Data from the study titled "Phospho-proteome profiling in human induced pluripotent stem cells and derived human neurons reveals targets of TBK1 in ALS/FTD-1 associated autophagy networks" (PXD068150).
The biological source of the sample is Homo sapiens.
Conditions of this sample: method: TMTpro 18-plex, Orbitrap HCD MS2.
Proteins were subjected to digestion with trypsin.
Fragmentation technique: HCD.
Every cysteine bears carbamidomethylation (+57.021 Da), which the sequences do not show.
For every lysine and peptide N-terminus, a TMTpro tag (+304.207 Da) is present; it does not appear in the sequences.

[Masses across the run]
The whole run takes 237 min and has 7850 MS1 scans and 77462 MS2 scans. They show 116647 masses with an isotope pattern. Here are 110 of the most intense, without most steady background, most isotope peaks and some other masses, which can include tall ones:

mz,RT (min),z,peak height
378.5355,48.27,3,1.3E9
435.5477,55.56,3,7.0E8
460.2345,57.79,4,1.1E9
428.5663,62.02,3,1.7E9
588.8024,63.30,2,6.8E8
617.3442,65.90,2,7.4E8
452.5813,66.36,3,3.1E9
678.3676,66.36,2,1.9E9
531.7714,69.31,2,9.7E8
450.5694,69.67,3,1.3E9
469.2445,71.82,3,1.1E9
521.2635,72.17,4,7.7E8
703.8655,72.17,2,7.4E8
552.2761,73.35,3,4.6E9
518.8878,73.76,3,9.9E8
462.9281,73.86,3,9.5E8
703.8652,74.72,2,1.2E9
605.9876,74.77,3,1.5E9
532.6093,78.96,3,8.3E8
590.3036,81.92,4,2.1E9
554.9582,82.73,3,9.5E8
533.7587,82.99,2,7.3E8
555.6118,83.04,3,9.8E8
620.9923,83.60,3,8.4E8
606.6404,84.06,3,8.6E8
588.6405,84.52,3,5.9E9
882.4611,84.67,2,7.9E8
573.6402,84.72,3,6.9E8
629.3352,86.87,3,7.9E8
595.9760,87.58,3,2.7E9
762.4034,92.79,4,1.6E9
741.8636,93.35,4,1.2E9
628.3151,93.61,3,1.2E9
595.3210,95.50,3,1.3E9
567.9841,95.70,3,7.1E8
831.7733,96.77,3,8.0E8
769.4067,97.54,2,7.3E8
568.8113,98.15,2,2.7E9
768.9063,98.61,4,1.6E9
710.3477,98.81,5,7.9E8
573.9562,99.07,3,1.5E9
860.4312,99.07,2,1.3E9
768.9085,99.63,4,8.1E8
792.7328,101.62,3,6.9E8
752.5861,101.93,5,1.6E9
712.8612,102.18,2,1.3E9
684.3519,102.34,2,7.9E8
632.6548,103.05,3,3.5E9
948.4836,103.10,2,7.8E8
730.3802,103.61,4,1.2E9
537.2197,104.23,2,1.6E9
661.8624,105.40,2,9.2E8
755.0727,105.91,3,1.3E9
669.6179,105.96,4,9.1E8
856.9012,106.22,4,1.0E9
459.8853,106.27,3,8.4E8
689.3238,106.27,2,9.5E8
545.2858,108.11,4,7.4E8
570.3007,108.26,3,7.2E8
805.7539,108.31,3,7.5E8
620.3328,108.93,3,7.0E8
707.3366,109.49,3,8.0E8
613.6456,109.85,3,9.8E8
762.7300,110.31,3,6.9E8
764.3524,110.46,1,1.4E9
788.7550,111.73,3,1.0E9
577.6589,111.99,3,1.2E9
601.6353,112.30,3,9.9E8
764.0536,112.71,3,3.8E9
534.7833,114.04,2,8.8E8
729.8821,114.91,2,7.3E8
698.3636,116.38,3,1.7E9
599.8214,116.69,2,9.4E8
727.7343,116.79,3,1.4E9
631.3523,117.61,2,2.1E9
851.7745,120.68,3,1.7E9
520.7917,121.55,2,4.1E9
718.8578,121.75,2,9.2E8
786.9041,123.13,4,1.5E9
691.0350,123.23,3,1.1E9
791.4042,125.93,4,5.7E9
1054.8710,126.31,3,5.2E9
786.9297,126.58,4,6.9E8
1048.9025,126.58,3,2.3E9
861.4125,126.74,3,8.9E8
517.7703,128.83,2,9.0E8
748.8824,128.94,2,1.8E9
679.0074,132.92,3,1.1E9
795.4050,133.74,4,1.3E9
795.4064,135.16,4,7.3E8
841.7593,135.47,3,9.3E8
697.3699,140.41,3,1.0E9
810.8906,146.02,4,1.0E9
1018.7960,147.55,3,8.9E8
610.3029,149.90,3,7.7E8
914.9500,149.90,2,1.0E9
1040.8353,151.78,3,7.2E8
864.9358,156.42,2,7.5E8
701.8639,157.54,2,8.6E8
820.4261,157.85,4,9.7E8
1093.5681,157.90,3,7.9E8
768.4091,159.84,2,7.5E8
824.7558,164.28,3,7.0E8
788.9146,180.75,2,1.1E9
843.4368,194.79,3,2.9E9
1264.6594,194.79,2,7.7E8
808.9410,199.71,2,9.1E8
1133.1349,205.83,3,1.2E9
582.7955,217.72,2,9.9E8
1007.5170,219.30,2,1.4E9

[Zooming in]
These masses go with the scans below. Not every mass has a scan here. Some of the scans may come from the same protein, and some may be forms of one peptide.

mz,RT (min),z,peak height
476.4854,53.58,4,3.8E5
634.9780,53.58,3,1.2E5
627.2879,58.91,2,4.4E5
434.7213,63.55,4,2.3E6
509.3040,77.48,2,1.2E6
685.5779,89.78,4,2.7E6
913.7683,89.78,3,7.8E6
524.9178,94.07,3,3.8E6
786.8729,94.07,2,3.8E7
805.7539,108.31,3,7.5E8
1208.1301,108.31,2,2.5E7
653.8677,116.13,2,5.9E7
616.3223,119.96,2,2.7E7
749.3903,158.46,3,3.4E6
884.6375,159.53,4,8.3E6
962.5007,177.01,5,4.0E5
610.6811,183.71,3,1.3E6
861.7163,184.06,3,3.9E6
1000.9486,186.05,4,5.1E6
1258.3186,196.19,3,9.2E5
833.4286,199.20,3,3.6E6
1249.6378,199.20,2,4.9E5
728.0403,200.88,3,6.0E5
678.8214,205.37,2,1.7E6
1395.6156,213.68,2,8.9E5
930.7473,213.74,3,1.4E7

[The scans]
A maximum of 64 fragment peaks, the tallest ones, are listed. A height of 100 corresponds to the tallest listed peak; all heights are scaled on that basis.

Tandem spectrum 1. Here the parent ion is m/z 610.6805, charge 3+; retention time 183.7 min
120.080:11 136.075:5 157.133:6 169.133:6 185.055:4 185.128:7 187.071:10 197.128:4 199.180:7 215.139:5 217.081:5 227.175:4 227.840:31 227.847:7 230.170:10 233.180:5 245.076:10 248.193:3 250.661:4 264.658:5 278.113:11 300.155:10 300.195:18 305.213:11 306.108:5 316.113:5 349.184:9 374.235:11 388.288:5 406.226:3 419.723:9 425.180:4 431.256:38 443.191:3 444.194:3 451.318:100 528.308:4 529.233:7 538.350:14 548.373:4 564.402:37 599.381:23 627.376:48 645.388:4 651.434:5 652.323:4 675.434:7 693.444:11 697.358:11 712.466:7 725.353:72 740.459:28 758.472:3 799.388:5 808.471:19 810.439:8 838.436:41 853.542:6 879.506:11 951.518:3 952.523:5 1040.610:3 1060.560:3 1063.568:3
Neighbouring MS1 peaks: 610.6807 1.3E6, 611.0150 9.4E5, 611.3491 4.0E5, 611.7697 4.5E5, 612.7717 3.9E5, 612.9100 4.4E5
Fragment annotation: 157.133 int. LA-CO, 169.133 int. PV-CO, 185.128 int. LA, 187.071 int. AD, 197.128 int. PV, 199.180 int. IL-CO, 217.081 int. DE-CO, 227.175 int. IL, 245.076 int. DE, 300.155 int. LAD, 305.213 whole tag, 316.113 int. ADE, 431.256 b2-H3PO4, 451.318 y1, 528.308 b3-H3PO4, 529.233 b2, 564.402 y2, 627.376 b4-H3PO4, 675.434 y3-H2O, 693.444 y3, 697.358 a4, 725.353 b4, 740.459 b5-H3PO4, 808.471 y4, 810.439 a5, 838.436 b5, 853.542 b6-H3PO4, 879.506 y5, 951.518 b6
Interpretation: S[Phospho]GPVILADEIK (0.99)

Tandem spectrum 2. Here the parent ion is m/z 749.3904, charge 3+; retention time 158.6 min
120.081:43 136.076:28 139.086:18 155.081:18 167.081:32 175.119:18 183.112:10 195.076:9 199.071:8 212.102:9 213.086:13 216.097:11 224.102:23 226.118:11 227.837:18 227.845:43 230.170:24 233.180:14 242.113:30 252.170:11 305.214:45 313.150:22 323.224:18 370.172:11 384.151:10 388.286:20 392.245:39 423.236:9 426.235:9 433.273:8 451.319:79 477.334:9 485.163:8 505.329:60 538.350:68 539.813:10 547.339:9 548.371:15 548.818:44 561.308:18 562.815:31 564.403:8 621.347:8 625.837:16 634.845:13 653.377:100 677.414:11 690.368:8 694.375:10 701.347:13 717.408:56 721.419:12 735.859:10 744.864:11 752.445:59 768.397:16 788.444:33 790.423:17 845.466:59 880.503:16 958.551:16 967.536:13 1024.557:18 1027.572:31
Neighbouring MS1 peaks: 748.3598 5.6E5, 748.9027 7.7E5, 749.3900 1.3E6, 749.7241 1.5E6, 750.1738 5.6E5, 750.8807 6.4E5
Fragment annotation: 155.081 int. PG, 213.086 int. PD, 216.097 int. SQ, 224.102 int. PGS-H2O, 242.113 int. PGS, 305.214 whole tag, 370.172 int. PGSQ, 392.245 b1, 451.319 y1, 477.334 a2, 505.329 b2, 538.350 y2, 561.308 y8++, 653.377 y3, 701.347 y10++, 717.408 b4, 752.445 y4, 788.444 b5, 845.466 b6, 880.503 y5, 958.551 b7, 967.536 y6, 1024.557 y7, 1027.572 b8-H3PO4
Interpretation: SLPDAGLS[Phospho]PGSQVDSK (0.99)

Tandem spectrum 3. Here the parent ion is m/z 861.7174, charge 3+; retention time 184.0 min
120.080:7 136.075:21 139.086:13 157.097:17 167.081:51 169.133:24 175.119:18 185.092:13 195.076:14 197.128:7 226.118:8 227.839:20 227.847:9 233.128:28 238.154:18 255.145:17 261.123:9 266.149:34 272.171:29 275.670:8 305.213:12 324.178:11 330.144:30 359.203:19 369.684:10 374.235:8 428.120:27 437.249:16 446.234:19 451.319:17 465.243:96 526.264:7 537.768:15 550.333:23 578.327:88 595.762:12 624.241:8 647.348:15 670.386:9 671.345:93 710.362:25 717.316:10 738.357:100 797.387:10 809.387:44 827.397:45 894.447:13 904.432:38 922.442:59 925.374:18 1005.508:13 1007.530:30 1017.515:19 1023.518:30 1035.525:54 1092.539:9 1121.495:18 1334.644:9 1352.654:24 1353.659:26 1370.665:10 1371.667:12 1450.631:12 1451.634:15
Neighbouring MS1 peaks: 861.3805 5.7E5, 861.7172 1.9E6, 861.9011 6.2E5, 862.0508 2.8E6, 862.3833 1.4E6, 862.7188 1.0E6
Fragment annotation: 136.075 immonium Y, 157.097 int. PS-CO, 167.081 int. PS-H2O, 169.133 int. PV-CO, 175.119 y1, 185.092 int. PS, 197.128 int. PV, 226.118 int. PQ, 233.128 int. PY-CO, 255.145 y2-NH3, 261.123 int. PY, 272.171 y2, 305.213 whole tag, 359.203 y3, 428.120 int. PYS[Phospho], 437.249 a1, 446.234 y4, 465.243 b1, 550.333 a2, 578.327 b2, 595.762 y11-H3PO4++, 624.241 int. PYS[Phospho]PV, 671.345 y6, 710.362 a3, 738.357 b3, 827.397 y8-H3PO4, 894.447 a5, 904.432 b5-H2O, 922.442 b5, 925.374 y8, 1007.530 a6, 1017.515 b6-H2O, 1023.518 y10-H3PO4, 1035.525 b6, 1121.495 y10, 1450.631 y13-H3PO4, 1451.634 y13-H3PO4 isotope
Interpretation: CICPSLPYS[Phospho]PVSS[Phospho]PQSSPR (0.85); or CICPSLPYS[Phospho]PVS[Phospho]SPQSSPR (0.10)
The peaks do not settle the modification site.

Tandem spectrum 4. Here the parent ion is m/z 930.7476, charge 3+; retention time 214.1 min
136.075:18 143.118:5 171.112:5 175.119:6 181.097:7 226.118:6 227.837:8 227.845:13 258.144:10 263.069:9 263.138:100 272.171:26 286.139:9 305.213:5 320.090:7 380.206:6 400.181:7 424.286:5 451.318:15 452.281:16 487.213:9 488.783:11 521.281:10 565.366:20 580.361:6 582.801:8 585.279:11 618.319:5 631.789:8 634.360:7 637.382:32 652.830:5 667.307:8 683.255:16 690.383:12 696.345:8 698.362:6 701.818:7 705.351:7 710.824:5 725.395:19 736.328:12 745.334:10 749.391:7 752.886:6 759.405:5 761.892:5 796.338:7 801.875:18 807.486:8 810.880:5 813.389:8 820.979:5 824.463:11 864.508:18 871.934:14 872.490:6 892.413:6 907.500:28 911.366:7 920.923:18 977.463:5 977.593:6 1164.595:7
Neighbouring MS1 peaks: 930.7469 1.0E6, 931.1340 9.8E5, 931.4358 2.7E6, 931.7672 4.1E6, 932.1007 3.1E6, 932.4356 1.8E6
Fragment annotation: 175.119 y1, 272.171 y2, 305.213 whole tag, 424.286 a1, 452.281 b1, 565.366 b2, 585.279 y5-H3PO4, 683.255 y5, 698.362 y6-H3PO4, 725.395 b3, 745.334 y13-H3PO4++, 796.338 y6, 813.389 y7-H3PO4, 824.463 b4, 907.500 b5-H3PO4, 911.366 y7
Interpretation: FICVT[Phospho]PTTCSNTIDLPM[Oxidation]S[Phospho]PR (0.65); or FICVTPTTCS[Phospho]NTIDLPM[Oxidation]S[Phospho]PR (0.15); or FICVTPTTCSNT[Phospho]IDLPM[Oxidation]S[Phospho]PR (0.05); or FICVTPT[Phospho]TCSNTIDLPM[Oxidation]S[Phospho]PR (0.05)
The peaks do not settle the modification site.

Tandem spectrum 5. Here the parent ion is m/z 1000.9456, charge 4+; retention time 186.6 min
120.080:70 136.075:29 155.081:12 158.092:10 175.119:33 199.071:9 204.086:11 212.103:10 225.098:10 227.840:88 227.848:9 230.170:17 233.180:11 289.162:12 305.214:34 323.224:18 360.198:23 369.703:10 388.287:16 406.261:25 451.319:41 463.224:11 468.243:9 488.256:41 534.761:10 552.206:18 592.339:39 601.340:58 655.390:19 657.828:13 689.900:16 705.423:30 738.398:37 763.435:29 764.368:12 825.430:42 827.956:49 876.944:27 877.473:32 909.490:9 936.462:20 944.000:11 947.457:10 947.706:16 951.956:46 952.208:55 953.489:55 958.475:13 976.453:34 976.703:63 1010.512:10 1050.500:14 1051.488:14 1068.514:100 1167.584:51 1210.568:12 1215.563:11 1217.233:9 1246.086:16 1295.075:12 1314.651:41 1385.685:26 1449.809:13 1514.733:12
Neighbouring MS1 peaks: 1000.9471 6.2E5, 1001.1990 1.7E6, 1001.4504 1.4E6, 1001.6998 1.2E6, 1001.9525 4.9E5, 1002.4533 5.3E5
Fragment annotation: 120.080 immonium F, 136.075 immonium Y, 158.092 y1-NH3, 175.119 y1, 225.098 int. SH, 289.162 y2, 305.214 whole tag, 360.198 y3, 369.703 y6++, 406.261 b1, 468.243 y8-H2O++, 488.256 y4, 534.761 y9++, 592.339 b2, 601.340 y5, 655.390 b6++, 657.828 y11++, 689.900 b7-H3PO4++, 705.423 b3, 738.398 y6, 763.435 b8-H3PO4++, 825.430 y7, 827.956 b9-H3PO4++, 876.944 b9++, 877.473 b5, 909.490 b10-H3PO4++, 936.462 y8-NH3, 953.489 y8, 958.475 b10++, 976.453 precursor-H3PO4++++, 976.703 precursor-H3PO4++++ isotope, 1050.500 y9-H2O, 1051.488 y9-NH3, 1068.514 y9, 1167.584 y10, 1295.075 b16-H3PO4++, 1314.651 y11, 1385.685 y12, 1514.733 y13
Interpretation: TWIGDKS[Phospho]FEYS[Phospho]DCEEAFVDQSHLQANR (0.90); or TWIGDKS[Phospho]FEY[Phospho]SDCEEAFVDQSHLQANR (0.05)
The peaks do not settle the modification site.

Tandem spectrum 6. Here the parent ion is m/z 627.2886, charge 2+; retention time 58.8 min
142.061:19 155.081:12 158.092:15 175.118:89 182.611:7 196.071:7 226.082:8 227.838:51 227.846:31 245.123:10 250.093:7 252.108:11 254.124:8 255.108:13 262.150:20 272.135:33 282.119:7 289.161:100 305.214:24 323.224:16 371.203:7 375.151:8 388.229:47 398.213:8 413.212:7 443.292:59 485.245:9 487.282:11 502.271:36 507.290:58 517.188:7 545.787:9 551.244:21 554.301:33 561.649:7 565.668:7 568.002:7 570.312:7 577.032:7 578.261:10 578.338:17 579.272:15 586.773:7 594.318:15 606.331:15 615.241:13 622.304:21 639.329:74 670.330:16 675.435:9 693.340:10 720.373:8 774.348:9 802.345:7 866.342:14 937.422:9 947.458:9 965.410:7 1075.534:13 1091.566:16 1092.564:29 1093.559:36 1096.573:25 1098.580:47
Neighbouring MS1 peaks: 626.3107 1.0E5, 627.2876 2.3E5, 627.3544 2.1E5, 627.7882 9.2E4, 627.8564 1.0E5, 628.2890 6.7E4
Fragment annotation: -
Interpretation: not identified

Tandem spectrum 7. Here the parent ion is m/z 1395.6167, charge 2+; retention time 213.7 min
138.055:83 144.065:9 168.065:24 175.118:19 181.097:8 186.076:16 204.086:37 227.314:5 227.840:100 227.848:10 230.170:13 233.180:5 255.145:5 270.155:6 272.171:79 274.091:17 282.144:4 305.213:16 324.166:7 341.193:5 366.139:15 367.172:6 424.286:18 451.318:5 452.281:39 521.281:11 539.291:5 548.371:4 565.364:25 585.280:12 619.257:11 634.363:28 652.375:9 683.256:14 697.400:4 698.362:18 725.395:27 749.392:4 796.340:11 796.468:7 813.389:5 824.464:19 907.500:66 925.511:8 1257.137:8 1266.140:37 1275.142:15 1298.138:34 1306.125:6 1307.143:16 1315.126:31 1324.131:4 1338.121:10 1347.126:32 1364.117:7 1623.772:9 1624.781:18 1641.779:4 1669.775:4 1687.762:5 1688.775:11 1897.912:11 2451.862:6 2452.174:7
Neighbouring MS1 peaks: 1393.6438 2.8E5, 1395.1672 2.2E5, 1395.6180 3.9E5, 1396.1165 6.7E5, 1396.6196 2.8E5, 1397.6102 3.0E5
Fragment annotation: 175.118 y1, 255.145 y2-NH3, 272.171 y2, 305.213 whole tag, 341.193 y3-H3PO4, 424.286 a1, 452.281 b1, 565.364 b2, 585.280 y5-H3PO4, 619.257 y5-CH4SO, 683.256 y5, 697.400 a3, 698.362 y6-H3PO4, 725.395 b3, 796.340 y6, 796.468 a4, 813.389 y7-H3PO4, 824.464 b4, 907.500 b5-H3PO4, 1687.762 y15-H3PO4
Interpretation: FICVT[Phospho]PTTCSNTIDLPM[Oxidation]S[Phospho]PR (0.35); or FICVTPTTCS[Phospho]NTIDLPM[Oxidation]S[Phospho]PR (0.25); or FICVTPT[Phospho]TCSNTIDLPM[Oxidation]S[Phospho]PR (0.15); or FICVTPTT[Phospho]CSNTIDLPM[Oxidation]S[Phospho]PR (0.15)
The peaks do not settle the modification site.

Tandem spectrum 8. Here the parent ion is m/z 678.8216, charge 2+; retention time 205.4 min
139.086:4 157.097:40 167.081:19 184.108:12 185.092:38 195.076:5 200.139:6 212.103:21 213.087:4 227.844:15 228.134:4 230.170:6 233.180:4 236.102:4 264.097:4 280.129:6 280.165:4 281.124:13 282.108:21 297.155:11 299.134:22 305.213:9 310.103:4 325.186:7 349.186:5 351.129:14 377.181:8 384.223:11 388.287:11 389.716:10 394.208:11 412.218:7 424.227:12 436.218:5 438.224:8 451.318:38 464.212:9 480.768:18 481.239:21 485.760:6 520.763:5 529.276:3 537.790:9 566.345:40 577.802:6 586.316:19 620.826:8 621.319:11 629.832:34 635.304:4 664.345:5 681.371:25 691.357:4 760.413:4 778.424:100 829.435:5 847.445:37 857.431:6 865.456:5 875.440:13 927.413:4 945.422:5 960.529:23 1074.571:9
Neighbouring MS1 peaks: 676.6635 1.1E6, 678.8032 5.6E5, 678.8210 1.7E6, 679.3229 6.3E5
Fragment annotation: -
Interpretation: unknown

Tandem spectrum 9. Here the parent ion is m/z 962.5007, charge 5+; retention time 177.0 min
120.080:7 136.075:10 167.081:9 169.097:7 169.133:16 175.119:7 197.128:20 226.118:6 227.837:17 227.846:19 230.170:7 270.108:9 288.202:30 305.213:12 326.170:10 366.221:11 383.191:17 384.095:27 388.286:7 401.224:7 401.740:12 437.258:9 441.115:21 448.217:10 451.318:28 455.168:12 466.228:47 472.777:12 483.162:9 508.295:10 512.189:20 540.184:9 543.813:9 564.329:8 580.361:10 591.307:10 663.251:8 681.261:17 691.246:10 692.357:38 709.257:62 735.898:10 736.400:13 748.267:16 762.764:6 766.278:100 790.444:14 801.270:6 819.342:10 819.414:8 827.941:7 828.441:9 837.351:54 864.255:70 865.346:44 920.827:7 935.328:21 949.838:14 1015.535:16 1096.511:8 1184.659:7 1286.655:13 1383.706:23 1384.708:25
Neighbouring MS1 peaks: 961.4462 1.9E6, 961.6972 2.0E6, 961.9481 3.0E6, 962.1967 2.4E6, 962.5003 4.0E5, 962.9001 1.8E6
Fragment annotation: 175.119 y1, 288.202 y2, 305.213 whole tag, 591.307 y5, 692.357 y13++, 735.898 b8++, 736.400 b8++ isotope, 819.414 y7, 827.941 b10++, 828.441 b10++ isotope, 1015.535 y9, 1184.659 b14-H3PO4++, 1286.655 y12, 1383.706 y13, 1384.708 y13 isotope
Interpretation: ESTEASKEPSPTKT[Phospho]PTIS[Phospho]PVITAPPSSPVLDTSDIR (0.30); or ESTEASKEPS[Phospho]PTKTPTIS[Phospho]PVITAPPSSPVLDTSDIR (0.15); or ES[Phospho]TEASKEPSPTKTPTIS[Phospho]PVITAPPSSPVLDTSDIR (0.05); or ESTEASKEPSPT[Phospho]KTPTIS[Phospho]PVITAPPSSPVLDTSDIR (0.05)
The peaks do not settle the modification site.

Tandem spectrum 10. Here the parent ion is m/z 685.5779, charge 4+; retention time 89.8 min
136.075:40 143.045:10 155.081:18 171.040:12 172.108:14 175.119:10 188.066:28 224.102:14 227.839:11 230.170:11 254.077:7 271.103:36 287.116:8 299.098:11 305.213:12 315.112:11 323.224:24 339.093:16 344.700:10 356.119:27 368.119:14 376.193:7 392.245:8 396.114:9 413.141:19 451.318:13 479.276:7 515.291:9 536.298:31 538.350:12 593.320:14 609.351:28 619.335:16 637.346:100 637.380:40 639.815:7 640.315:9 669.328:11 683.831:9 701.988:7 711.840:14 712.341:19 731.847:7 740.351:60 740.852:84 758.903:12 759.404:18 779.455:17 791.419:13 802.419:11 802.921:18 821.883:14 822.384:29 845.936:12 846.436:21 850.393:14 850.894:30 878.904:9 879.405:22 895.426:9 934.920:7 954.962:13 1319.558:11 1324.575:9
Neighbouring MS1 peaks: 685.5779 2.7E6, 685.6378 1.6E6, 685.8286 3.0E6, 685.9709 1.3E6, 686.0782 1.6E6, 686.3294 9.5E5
Fragment annotation: 305.213 whole tag, 315.112 int. PGC, 392.245 b1, 451.318 y1, 479.276 b2, 536.298 b3, 538.350 y2, 609.351 a4, 619.335 b4-H2O, 637.346 b4, 758.903 y12-H3PO4++, 759.404 y12-H3PO4++ isotope, 779.455 y5, 791.419 b6, 802.419 y13-H3PO4++, 802.921 y13-H3PO4++ isotope, 845.936 y14-H3PO4++, 846.436 y14-H3PO4++ isotope
Interpretation: SSGTPGCSSGTERPQS[Phospho]PGSSK (0.85); or SSGTPGCSSGT[Phospho]ERPQSPGSSK (0.10)
The peaks do not settle the modification site.

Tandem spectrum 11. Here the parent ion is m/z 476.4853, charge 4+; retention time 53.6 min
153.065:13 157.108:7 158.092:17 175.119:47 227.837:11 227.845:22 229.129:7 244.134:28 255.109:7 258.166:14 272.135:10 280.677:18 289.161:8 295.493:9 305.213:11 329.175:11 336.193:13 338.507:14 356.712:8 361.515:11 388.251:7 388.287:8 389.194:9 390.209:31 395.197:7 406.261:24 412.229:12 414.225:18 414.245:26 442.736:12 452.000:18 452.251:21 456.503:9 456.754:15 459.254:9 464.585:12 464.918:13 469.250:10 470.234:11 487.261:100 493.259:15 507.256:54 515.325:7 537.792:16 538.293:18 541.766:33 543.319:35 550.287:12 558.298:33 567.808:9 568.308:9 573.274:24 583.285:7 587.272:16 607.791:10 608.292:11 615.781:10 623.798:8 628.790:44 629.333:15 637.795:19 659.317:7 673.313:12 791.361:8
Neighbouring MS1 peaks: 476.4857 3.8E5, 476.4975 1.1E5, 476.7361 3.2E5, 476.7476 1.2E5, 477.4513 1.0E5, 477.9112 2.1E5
Fragment annotation: 157.108 y1-H2O, 158.092 y1-NH3, 175.119 y1, 244.134 y4++, 272.135 y2-NH3, 289.161 y2, 295.493 b5+++, 305.213 whole tag, 338.507 b6+++, 356.712 b3++, 390.209 y3, 414.225 b4++, 442.736 b5++, 469.250 y4-H2O, 470.234 y4-NH3, 487.261 y4, 507.256 b6++, 558.298 y5, 587.272 b7++, 628.790 b8-H2O++, 629.333 y6, 637.795 b8++, 673.313 b9++
Interpretation: RNHDGECTAAPTNR (0.99)

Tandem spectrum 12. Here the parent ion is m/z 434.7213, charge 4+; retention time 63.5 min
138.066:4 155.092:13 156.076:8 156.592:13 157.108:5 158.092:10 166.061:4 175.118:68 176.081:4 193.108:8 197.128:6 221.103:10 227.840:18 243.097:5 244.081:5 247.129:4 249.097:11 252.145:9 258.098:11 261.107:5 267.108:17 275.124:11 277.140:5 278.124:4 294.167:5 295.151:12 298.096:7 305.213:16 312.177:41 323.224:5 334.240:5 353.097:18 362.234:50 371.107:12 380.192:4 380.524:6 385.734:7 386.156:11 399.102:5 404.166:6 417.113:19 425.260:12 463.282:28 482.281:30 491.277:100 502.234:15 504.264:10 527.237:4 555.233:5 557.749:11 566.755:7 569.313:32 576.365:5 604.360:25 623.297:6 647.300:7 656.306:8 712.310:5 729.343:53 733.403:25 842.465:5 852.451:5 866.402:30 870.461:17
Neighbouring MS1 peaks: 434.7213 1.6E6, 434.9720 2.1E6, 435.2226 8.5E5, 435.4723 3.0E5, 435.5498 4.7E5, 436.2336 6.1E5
Fragment annotation: 156.592 y2++, 157.108 y1-H2O, 158.092 y1-NH3, 175.118 y1, 247.129 int. HH-CO, 249.097 int. EH-H2O, 267.108 int. EH, 275.124 int. HH, 294.167 y2-H2O, 295.151 y2-NH3, 298.096 int. HC, 305.213 whole tag, 312.177 y2, 334.240 a1, 362.234 b1, 380.192 int. IEH, 386.156 int. EHH-H2O, 404.166 int. EHH, 425.260 y3, 463.282 a2, 482.281 y4, 491.277 b2, 502.234 y8++, 504.264 b6++, 557.749 y9-H2O++, 566.755 y9++, 569.313 y5, 576.365 a3, 604.360 b3, 623.297 y10++, 647.300 b9-H2O++, 656.306 b9++, 712.310 y6-NH3, 729.343 y6, 733.403 b4, 842.465 a5, 852.451 b5-H2O, 866.402 y7, 870.461 b5
Interpretation: GEIEHHCSGLHR (0.99)

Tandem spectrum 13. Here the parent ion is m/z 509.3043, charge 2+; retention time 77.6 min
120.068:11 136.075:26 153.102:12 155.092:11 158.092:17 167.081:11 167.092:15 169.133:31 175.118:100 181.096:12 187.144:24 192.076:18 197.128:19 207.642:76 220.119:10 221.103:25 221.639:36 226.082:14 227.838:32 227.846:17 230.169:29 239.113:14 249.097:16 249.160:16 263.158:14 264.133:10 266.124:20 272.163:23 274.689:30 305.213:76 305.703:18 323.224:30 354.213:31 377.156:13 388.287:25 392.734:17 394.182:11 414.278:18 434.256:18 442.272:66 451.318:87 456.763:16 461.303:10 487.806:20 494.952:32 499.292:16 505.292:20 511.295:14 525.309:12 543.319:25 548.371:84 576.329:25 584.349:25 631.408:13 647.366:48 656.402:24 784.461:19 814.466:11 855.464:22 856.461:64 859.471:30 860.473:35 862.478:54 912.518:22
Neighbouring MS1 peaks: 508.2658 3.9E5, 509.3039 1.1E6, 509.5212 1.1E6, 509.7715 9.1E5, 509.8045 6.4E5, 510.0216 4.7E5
Fragment annotation: 158.092 y1-NH3, 175.118 y1, 221.639 y4++, 305.213 whole tag, 354.213 y3-NH3, 434.256 b1, 442.272 y4, 505.292 b2, 576.329 b3, 584.349 y6, 647.366 b4
Interpretation: EAAAPVR (0.90)

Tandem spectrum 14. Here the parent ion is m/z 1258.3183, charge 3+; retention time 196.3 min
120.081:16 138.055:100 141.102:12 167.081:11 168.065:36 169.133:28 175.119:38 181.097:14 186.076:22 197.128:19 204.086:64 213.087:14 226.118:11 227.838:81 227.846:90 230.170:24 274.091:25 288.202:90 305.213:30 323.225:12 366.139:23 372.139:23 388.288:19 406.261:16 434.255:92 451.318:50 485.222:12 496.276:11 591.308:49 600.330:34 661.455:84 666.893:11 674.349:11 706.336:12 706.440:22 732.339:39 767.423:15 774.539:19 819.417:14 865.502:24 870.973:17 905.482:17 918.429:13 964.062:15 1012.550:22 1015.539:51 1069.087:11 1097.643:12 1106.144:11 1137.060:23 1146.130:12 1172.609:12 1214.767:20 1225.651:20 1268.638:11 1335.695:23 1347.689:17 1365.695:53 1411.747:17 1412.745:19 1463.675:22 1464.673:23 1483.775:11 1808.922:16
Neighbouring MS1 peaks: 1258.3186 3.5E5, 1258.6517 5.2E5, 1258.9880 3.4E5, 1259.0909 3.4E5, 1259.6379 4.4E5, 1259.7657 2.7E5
Fragment annotation: 175.119 y1, 288.202 y2, 305.213 whole tag, 406.261 a1, 434.255 b1, 496.276 int. PTISP, 591.308 y5, 600.330 b3-H3PO4, 706.336 y6, 732.339 y13++, 819.417 y7, 865.502 b11-H3PO4++, 870.973 b10++, 905.482 b11-H2O++, 1012.550 b13++, 1015.539 y9, 1069.087 b14++, 1106.144 b16-H3PO4++, 1146.130 b16-H2O++, 1268.638 y12-H3PO4, 1365.695 y13-H3PO4, 1411.747 b7-H2O, 1412.745 b7-H2O isotope, 1463.675 y13, 1464.673 y13 isotope
Interpretation: EPS[Phospho]PTKTPTISPVITAPPSS[Phospho]PVLDTSDIR at M+1 (0.70); or EPS[Phospho]PTKTPTISPVITAPPS[Phospho]SPVLDTSDIR at M+1 (0.15)
The peaks do not settle the modification site.

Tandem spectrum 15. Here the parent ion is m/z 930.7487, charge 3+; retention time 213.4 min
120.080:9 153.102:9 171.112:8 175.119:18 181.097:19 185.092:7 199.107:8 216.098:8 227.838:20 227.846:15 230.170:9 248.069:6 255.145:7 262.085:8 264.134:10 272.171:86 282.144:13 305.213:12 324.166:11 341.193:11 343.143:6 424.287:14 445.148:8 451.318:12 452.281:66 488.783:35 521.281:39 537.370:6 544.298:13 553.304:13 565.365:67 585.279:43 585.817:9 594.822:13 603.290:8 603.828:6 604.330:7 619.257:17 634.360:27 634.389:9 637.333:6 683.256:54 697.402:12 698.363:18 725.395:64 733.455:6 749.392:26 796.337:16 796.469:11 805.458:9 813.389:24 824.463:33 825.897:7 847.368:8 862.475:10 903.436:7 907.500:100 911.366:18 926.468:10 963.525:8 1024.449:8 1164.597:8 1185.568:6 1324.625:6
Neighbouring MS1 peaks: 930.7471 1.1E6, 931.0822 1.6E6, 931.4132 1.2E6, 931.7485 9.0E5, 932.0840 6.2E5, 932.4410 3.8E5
Fragment annotation: 120.080 immonium F, 171.112 int. PT-CO, 175.119 y1, 181.097 int. PT-H2O, 199.107 int. PT, 216.098 int. NT, 248.069 int. CS, 255.145 y2-NH3, 262.085 int. TC, 272.171 y2, 305.213 whole tag, 341.193 y3-H3PO4, 424.287 a1, 452.281 b1, 537.370 a2, 565.365 b2, 585.279 y5-H3PO4, 619.257 y5-CH4SO, 683.256 y5, 697.402 a3, 698.363 y6-H3PO4, 725.395 b3, 796.337 y6, 796.469 a4, 813.389 y7-H3PO4, 824.463 b4, 847.368 y7-CH4SO, 907.500 b5-H3PO4, 911.366 y7, 926.468 y8-H3PO4, 1024.449 y8, 1185.568 b7-H2O
Interpretation: FICVT[Phospho]PTTCSNTIDLPM[Oxidation]S[Phospho]PR (0.95)

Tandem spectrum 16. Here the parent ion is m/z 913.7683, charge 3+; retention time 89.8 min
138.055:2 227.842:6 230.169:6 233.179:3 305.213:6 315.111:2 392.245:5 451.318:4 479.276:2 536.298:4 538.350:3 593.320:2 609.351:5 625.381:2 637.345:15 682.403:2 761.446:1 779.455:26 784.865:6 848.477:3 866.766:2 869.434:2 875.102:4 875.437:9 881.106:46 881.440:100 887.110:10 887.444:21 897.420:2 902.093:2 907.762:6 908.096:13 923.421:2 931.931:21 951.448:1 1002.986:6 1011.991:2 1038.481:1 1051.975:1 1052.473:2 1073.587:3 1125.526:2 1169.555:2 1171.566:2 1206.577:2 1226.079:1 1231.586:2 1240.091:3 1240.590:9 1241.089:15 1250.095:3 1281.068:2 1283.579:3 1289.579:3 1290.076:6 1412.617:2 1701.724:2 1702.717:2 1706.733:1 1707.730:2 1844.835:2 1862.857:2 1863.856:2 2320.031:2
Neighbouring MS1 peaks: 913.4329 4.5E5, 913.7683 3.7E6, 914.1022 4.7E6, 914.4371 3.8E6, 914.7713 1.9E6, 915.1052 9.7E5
The same neutral mass as scan 10, at another charge and at about the same time. Recurring here: that scan's b1, b2, b3, b4, y1, y2 and y5.
Fragment annotation: 305.213 whole tag, 315.111 int. PGC, 392.245 b1, 451.318 y1, 479.276 b2, 536.298 b3, 538.350 y2, 609.351 a4, 625.381 y3, 637.345 b4, 682.403 y4, 761.446 y5-H2O, 779.455 y5, 784.865 b13++, 848.477 y6-H3PO4, 881.106 precursor-H3PO4+++, 881.440 precursor-H3PO4+++ isotope, 897.420 b15++, 907.762 precursor-H2O+++, 908.096 precursor-NH3+++, 931.931 b16-H3PO4++, 951.448 b7, 1002.986 y17-H3PO4++, 1038.481 b8, 1051.975 y17++, 1052.473 y17++ isotope, 1073.587 y8-H3PO4, 1171.566 y8, 1283.579 b11, 1412.617 b12, 1862.857 b16-H3PO4, 1863.856 b16-H3PO4 isotope
Interpretation: SSGTPGCSSGTERPQS[Phospho]PGSSK (0.99)

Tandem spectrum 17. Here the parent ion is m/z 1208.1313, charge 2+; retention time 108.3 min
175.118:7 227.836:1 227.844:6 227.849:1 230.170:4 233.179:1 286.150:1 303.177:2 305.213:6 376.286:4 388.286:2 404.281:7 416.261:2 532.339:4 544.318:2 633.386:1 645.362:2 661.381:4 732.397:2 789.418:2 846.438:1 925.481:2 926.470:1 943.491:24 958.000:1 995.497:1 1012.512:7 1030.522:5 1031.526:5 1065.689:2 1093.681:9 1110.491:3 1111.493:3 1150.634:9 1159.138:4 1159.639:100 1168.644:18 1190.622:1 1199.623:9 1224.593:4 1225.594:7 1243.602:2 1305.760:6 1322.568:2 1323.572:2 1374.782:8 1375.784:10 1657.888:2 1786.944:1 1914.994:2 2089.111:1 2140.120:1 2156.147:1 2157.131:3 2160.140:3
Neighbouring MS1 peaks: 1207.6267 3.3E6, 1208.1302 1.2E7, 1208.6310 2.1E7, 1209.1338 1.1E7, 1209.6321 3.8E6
Fragment annotation: 175.118 y1, 286.150 y2-NH3, 303.177 y2, 305.213 whole tag, 376.286 a1, 404.281 b1, 416.261 y3, 532.339 b2, 544.318 y4, 633.386 a3, 645.362 y5, 661.381 b3, 732.397 y6, 789.418 y7, 846.438 y8, 925.481 y9-H2O, 926.470 y9-NH3, 943.491 y9, 1012.512 y10-H3PO4, 1065.689 a4, 1093.681 b4, 1110.491 y10, 1111.493 y10 isotope, 1159.138 precursor-H3PO4++, 1224.593 y12-H3PO4, 1305.760 b6, 1322.568 y12, 1323.572 y12 isotope, 1374.782 b7-H3PO4, 1375.784 b7-H3PO4 isotope
Interpretation: VQEKPDS[Phospho]PGGSTQIQR (0.99)

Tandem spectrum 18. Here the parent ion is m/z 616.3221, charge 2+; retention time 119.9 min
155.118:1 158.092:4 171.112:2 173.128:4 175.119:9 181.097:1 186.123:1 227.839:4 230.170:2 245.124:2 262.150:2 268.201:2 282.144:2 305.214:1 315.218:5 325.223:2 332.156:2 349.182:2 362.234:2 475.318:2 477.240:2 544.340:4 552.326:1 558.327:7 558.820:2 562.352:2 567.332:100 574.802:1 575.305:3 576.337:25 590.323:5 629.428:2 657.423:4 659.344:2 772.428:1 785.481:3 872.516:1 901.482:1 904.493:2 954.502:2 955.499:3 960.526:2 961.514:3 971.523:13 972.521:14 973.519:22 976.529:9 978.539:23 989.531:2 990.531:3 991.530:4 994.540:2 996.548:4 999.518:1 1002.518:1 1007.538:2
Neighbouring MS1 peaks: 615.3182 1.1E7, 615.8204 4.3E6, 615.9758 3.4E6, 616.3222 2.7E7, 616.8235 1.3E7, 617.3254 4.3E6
Fragment annotation: 158.092 y1-NH3, 175.119 y1, 245.124 y2-NH3, 262.150 y2, 305.214 whole tag, 332.156 y3-NH3, 349.182 y3, 362.234 b1, 475.318 b2, 477.240 y4, 544.340 b3-H3PO4, 567.332 precursor-H3PO4++, 590.323 y5, 657.423 b4-H3PO4, 659.344 y6-H3PO4, 772.428 y7-H3PO4, 785.481 b5-H3PO4, 872.516 b6-H3PO4
Interpretation: GLS[Phospho]LQSSR (0.99)

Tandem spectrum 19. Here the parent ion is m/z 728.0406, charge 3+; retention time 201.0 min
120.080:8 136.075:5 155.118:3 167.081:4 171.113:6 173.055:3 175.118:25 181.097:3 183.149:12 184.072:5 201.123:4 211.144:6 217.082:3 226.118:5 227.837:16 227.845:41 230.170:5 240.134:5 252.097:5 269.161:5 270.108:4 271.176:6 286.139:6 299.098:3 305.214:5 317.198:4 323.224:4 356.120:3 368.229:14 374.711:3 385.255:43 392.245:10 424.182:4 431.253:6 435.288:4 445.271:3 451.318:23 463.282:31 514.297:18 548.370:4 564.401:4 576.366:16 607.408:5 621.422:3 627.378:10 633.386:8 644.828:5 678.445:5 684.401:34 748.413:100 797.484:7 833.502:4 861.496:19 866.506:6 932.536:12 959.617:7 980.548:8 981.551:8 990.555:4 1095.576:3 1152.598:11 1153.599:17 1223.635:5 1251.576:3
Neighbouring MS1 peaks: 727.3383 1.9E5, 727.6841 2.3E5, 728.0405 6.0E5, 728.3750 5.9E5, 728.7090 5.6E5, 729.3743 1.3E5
Fragment annotation: 171.113 int. LG, 173.055 int. GD, 175.118 y1, 183.149 int. PL-CO, 211.144 int. PL, 271.176 y2-NH3, 286.139 int. LGD, 305.214 whole tag, 368.229 y3-NH3, 385.255 y3, 392.245 b1, 435.288 a2, 445.271 b2-H2O, 463.282 b2, 514.297 y4, 548.370 a3, 576.366 b3, 627.378 y5, 633.386 b4, 684.401 y6, 748.413 b5, 797.484 y7, 833.502 a6, 861.496 b6, 866.506 y8-H3PO4, 932.536 b7, 980.548 y9-H3PO4, 981.551 y9-H3PO4 isotope, 1095.576 y10-H3PO4, 1152.598 y11-H3PO4, 1223.635 y12-H3PO4
Interpretation: SALGDLAGDNS[Phospho]LGLEPLR (0.99)

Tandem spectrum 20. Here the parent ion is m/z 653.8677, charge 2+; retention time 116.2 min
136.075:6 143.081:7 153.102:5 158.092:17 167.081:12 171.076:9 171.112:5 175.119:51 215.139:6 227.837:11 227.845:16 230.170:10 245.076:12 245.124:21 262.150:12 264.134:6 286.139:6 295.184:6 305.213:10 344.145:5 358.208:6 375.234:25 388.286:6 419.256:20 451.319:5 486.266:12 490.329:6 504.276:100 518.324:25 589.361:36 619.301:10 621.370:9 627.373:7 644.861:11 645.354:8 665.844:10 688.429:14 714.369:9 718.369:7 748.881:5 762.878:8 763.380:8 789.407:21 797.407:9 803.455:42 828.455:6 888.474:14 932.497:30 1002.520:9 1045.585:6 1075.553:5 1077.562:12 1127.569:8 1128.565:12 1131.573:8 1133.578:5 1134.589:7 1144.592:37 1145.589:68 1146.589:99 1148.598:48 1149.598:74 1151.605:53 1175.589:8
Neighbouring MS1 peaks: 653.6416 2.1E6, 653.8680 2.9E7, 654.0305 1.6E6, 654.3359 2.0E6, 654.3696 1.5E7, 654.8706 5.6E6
Fragment annotation: 158.092 y1-NH3, 171.112 int. VA, 175.119 y1, 245.076 int. DE, 245.124 y2-NH3, 262.150 y2, 286.139 int. AVD, 305.213 whole tag, 344.145 int. VDE, 358.208 y3-NH3, 375.234 y3, 419.256 b1, 486.266 y4-H2O, 490.329 a2, 504.276 y4, 518.324 b2, 589.361 b3, 619.301 y5, 644.861 precursor-H2O++, 645.354 precursor-NH3++, 688.429 b4, 718.369 y6, 789.407 y7, 803.455 b5, 888.474 y8, 932.497 b6, 1045.585 b7
Interpretation: NVAVDELSR (0.99)

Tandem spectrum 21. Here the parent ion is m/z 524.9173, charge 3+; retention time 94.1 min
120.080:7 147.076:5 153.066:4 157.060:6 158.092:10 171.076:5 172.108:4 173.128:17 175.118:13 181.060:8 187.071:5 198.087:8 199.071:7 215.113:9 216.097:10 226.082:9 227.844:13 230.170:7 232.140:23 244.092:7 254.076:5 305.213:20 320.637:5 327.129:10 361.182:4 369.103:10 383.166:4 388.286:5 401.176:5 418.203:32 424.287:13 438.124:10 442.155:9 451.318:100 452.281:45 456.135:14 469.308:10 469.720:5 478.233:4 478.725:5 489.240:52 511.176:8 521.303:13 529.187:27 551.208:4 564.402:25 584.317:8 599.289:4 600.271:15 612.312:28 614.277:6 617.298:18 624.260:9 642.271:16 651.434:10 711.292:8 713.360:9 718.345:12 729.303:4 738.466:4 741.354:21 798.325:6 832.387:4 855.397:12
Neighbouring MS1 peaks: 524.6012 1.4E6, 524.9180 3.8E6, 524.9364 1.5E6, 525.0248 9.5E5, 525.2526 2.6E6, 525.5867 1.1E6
Fragment annotation: 120.080 immonium F, 158.092 y1-NH3, 175.118 y1, 187.071 int. GE, 198.087 int. NT-H2O, 215.113 y2-NH3, 216.097 int. NT, 226.082 int. EN-H2O, 232.140 y2, 244.092 int. EN, 305.213 whole tag, 361.182 y3, 401.176 y4-NH3, 418.203 y4, 424.287 a1, 452.281 b1, 489.240 y5, 584.317 a2, 599.289 y6-H2O, 600.271 y6-NH3, 612.312 b2, 617.298 y6, 713.360 a3, 718.345 y7, 741.354 b3, 832.387 y8, 855.397 b4
Interpretation: FCENTQAGEGR (0.99)

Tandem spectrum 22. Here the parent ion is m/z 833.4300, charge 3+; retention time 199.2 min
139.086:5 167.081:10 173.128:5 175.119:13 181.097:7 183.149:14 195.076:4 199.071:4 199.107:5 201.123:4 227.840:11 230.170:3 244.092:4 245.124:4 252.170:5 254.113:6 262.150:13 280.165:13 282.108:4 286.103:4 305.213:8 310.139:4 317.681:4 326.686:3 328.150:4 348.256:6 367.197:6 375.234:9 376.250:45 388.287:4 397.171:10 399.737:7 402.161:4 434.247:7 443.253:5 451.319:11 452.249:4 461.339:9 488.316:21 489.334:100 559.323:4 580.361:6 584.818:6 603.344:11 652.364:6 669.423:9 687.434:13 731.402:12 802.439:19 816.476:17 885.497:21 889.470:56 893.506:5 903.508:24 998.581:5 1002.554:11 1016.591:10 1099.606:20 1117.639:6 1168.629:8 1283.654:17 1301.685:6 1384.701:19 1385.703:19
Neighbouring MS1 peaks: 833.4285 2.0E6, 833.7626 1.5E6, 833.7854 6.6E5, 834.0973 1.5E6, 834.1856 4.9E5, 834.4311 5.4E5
Fragment annotation: 173.128 int. SI-CO, 175.119 y1, 181.097 int. PT-H2O, 199.107 int. PT, 201.123 int. SI, 244.092 int. QD, 245.124 y2-NH3, 262.150 y2, 305.213 whole tag, 310.139 int. PTE-H2O, 328.150 int. PTE, 348.256 a1, 375.234 y3, 376.250 b1, 402.161 int. SAQD, 461.339 a2, 488.316 y4, 489.334 b2, 584.818 y11-H3PO4++, 603.344 y5, 669.423 b4-H2O, 687.434 b4, 731.402 y6, 802.439 y7, 816.476 b5, 885.497 b6-H2O, 889.470 y8, 903.508 b6, 998.581 b7-H2O, 1002.554 y9, 1016.591 b7, 1099.606 y10, 1117.639 b8, 1168.629 y11-H3PO4, 1283.654 y12-H3PO4, 1301.685 b10-H3PO4, 1384.701 y13-H3PO4, 1385.703 y13-H3PO4 isotope
Interpretation: AIPTESITDS[Phospho]PISAQDLLSR (0.99)

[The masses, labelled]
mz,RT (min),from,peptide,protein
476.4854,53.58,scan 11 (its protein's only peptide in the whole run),RNHDGECTAAPTNR,NUP160 (rests on one peptide)
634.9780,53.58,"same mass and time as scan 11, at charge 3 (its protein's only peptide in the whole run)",RNHDGECTAAPTNR,NUP160 (rests on one peptide)
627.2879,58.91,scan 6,unknown,-
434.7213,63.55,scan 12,GEIEHHCSGLHR,GLG1
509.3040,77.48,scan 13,EAAAPVR,MYO9B
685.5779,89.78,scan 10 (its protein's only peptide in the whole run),SSGTPGCSSGTERPQS[Phospho]PGSSK (site uncertain),FANCM (rests on one peptide)
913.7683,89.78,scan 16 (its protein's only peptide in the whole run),SSGTPGCSSGTERPQS[Phospho]PGSSK,FANCM (rests on one peptide)
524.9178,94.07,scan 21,FCENTQAGEGR,GLG1
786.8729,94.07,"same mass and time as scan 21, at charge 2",FCENTQAGEGR,GLG1
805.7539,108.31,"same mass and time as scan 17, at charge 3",VQEKPDS[Phospho]PGGSTQIQR,MYO9B
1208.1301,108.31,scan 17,VQEKPDS[Phospho]PGGSTQIQR,MYO9B
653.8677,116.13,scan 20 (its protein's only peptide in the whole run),NVAVDELSR,NQO2 (rests on one peptide)
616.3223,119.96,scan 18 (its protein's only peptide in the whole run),GLS[Phospho]LQSSR,FEZ1 (rests on one peptide)
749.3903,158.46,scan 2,SLPDAGLS[Phospho]PGSQVDSK,MYO9B
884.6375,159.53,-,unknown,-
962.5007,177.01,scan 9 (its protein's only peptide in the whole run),ESTEASKEPSPTKT[Phospho]PTIS[Phospho]PVITAPPSSPVLDTSDIR (only a guess),"BICD1, if the peptide is right (rests on one peptide)"
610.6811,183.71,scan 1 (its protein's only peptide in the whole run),S[Phospho]GPVILADEIK,ARFIP1 (rests on one peptide)
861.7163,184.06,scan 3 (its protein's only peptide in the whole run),CICPSLPYS[Phospho]PVSS[Phospho]PQSSPR (site uncertain),CAMKK2 (rests on one peptide)
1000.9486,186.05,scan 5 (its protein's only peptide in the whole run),TWIGDKS[Phospho]FEYS[Phospho]DCEEAFVDQSHLQANR (site uncertain),ZNF121 (rests on one peptide)
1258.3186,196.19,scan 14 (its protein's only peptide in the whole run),EPS[Phospho]PTKTPTISPVITAPPSS[Phospho]PVLDTSDIR at M+1 (site uncertain),BICD1 (rests on one peptide)
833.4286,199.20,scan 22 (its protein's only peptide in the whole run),AIPTESITDS[Phospho]PISAQDLLSR,ZNF282 (rests on one peptide)
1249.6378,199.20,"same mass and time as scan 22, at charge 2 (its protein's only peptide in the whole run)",AIPTESITDS[Phospho]PISAQDLLSR,ZNF282 (rests on one peptide)
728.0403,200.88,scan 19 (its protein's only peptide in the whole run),SALGDLAGDNS[Phospho]LGLEPLR,RNF130 (rests on one peptide)
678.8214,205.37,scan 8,unknown,-
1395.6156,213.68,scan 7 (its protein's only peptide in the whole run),FICVT[Phospho]PTTCSNTIDLPM[Oxidation]S[Phospho]PR (site uncertain),STAT3 (rests on one peptide)
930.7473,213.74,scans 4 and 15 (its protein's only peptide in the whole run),FICVT[Phospho]PTTCSNTIDLPM[Oxidation]S[Phospho]PR,STAT3 (rests on one peptide)

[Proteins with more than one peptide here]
- Scans 2, 13 and 17: 3 peptides of Unconventional myosin-IXb (MYO9B, Q13459). These scans cover residues 1284-1299, 1398-1413 and 2089-2095 of its 2157 residues.
- Scans 12 and 21: 2 peptides of Golgi apparatus protein 1 (GLG1, Q92896). These scans cover residues 323-333 and 446-457 of its 1179 residues.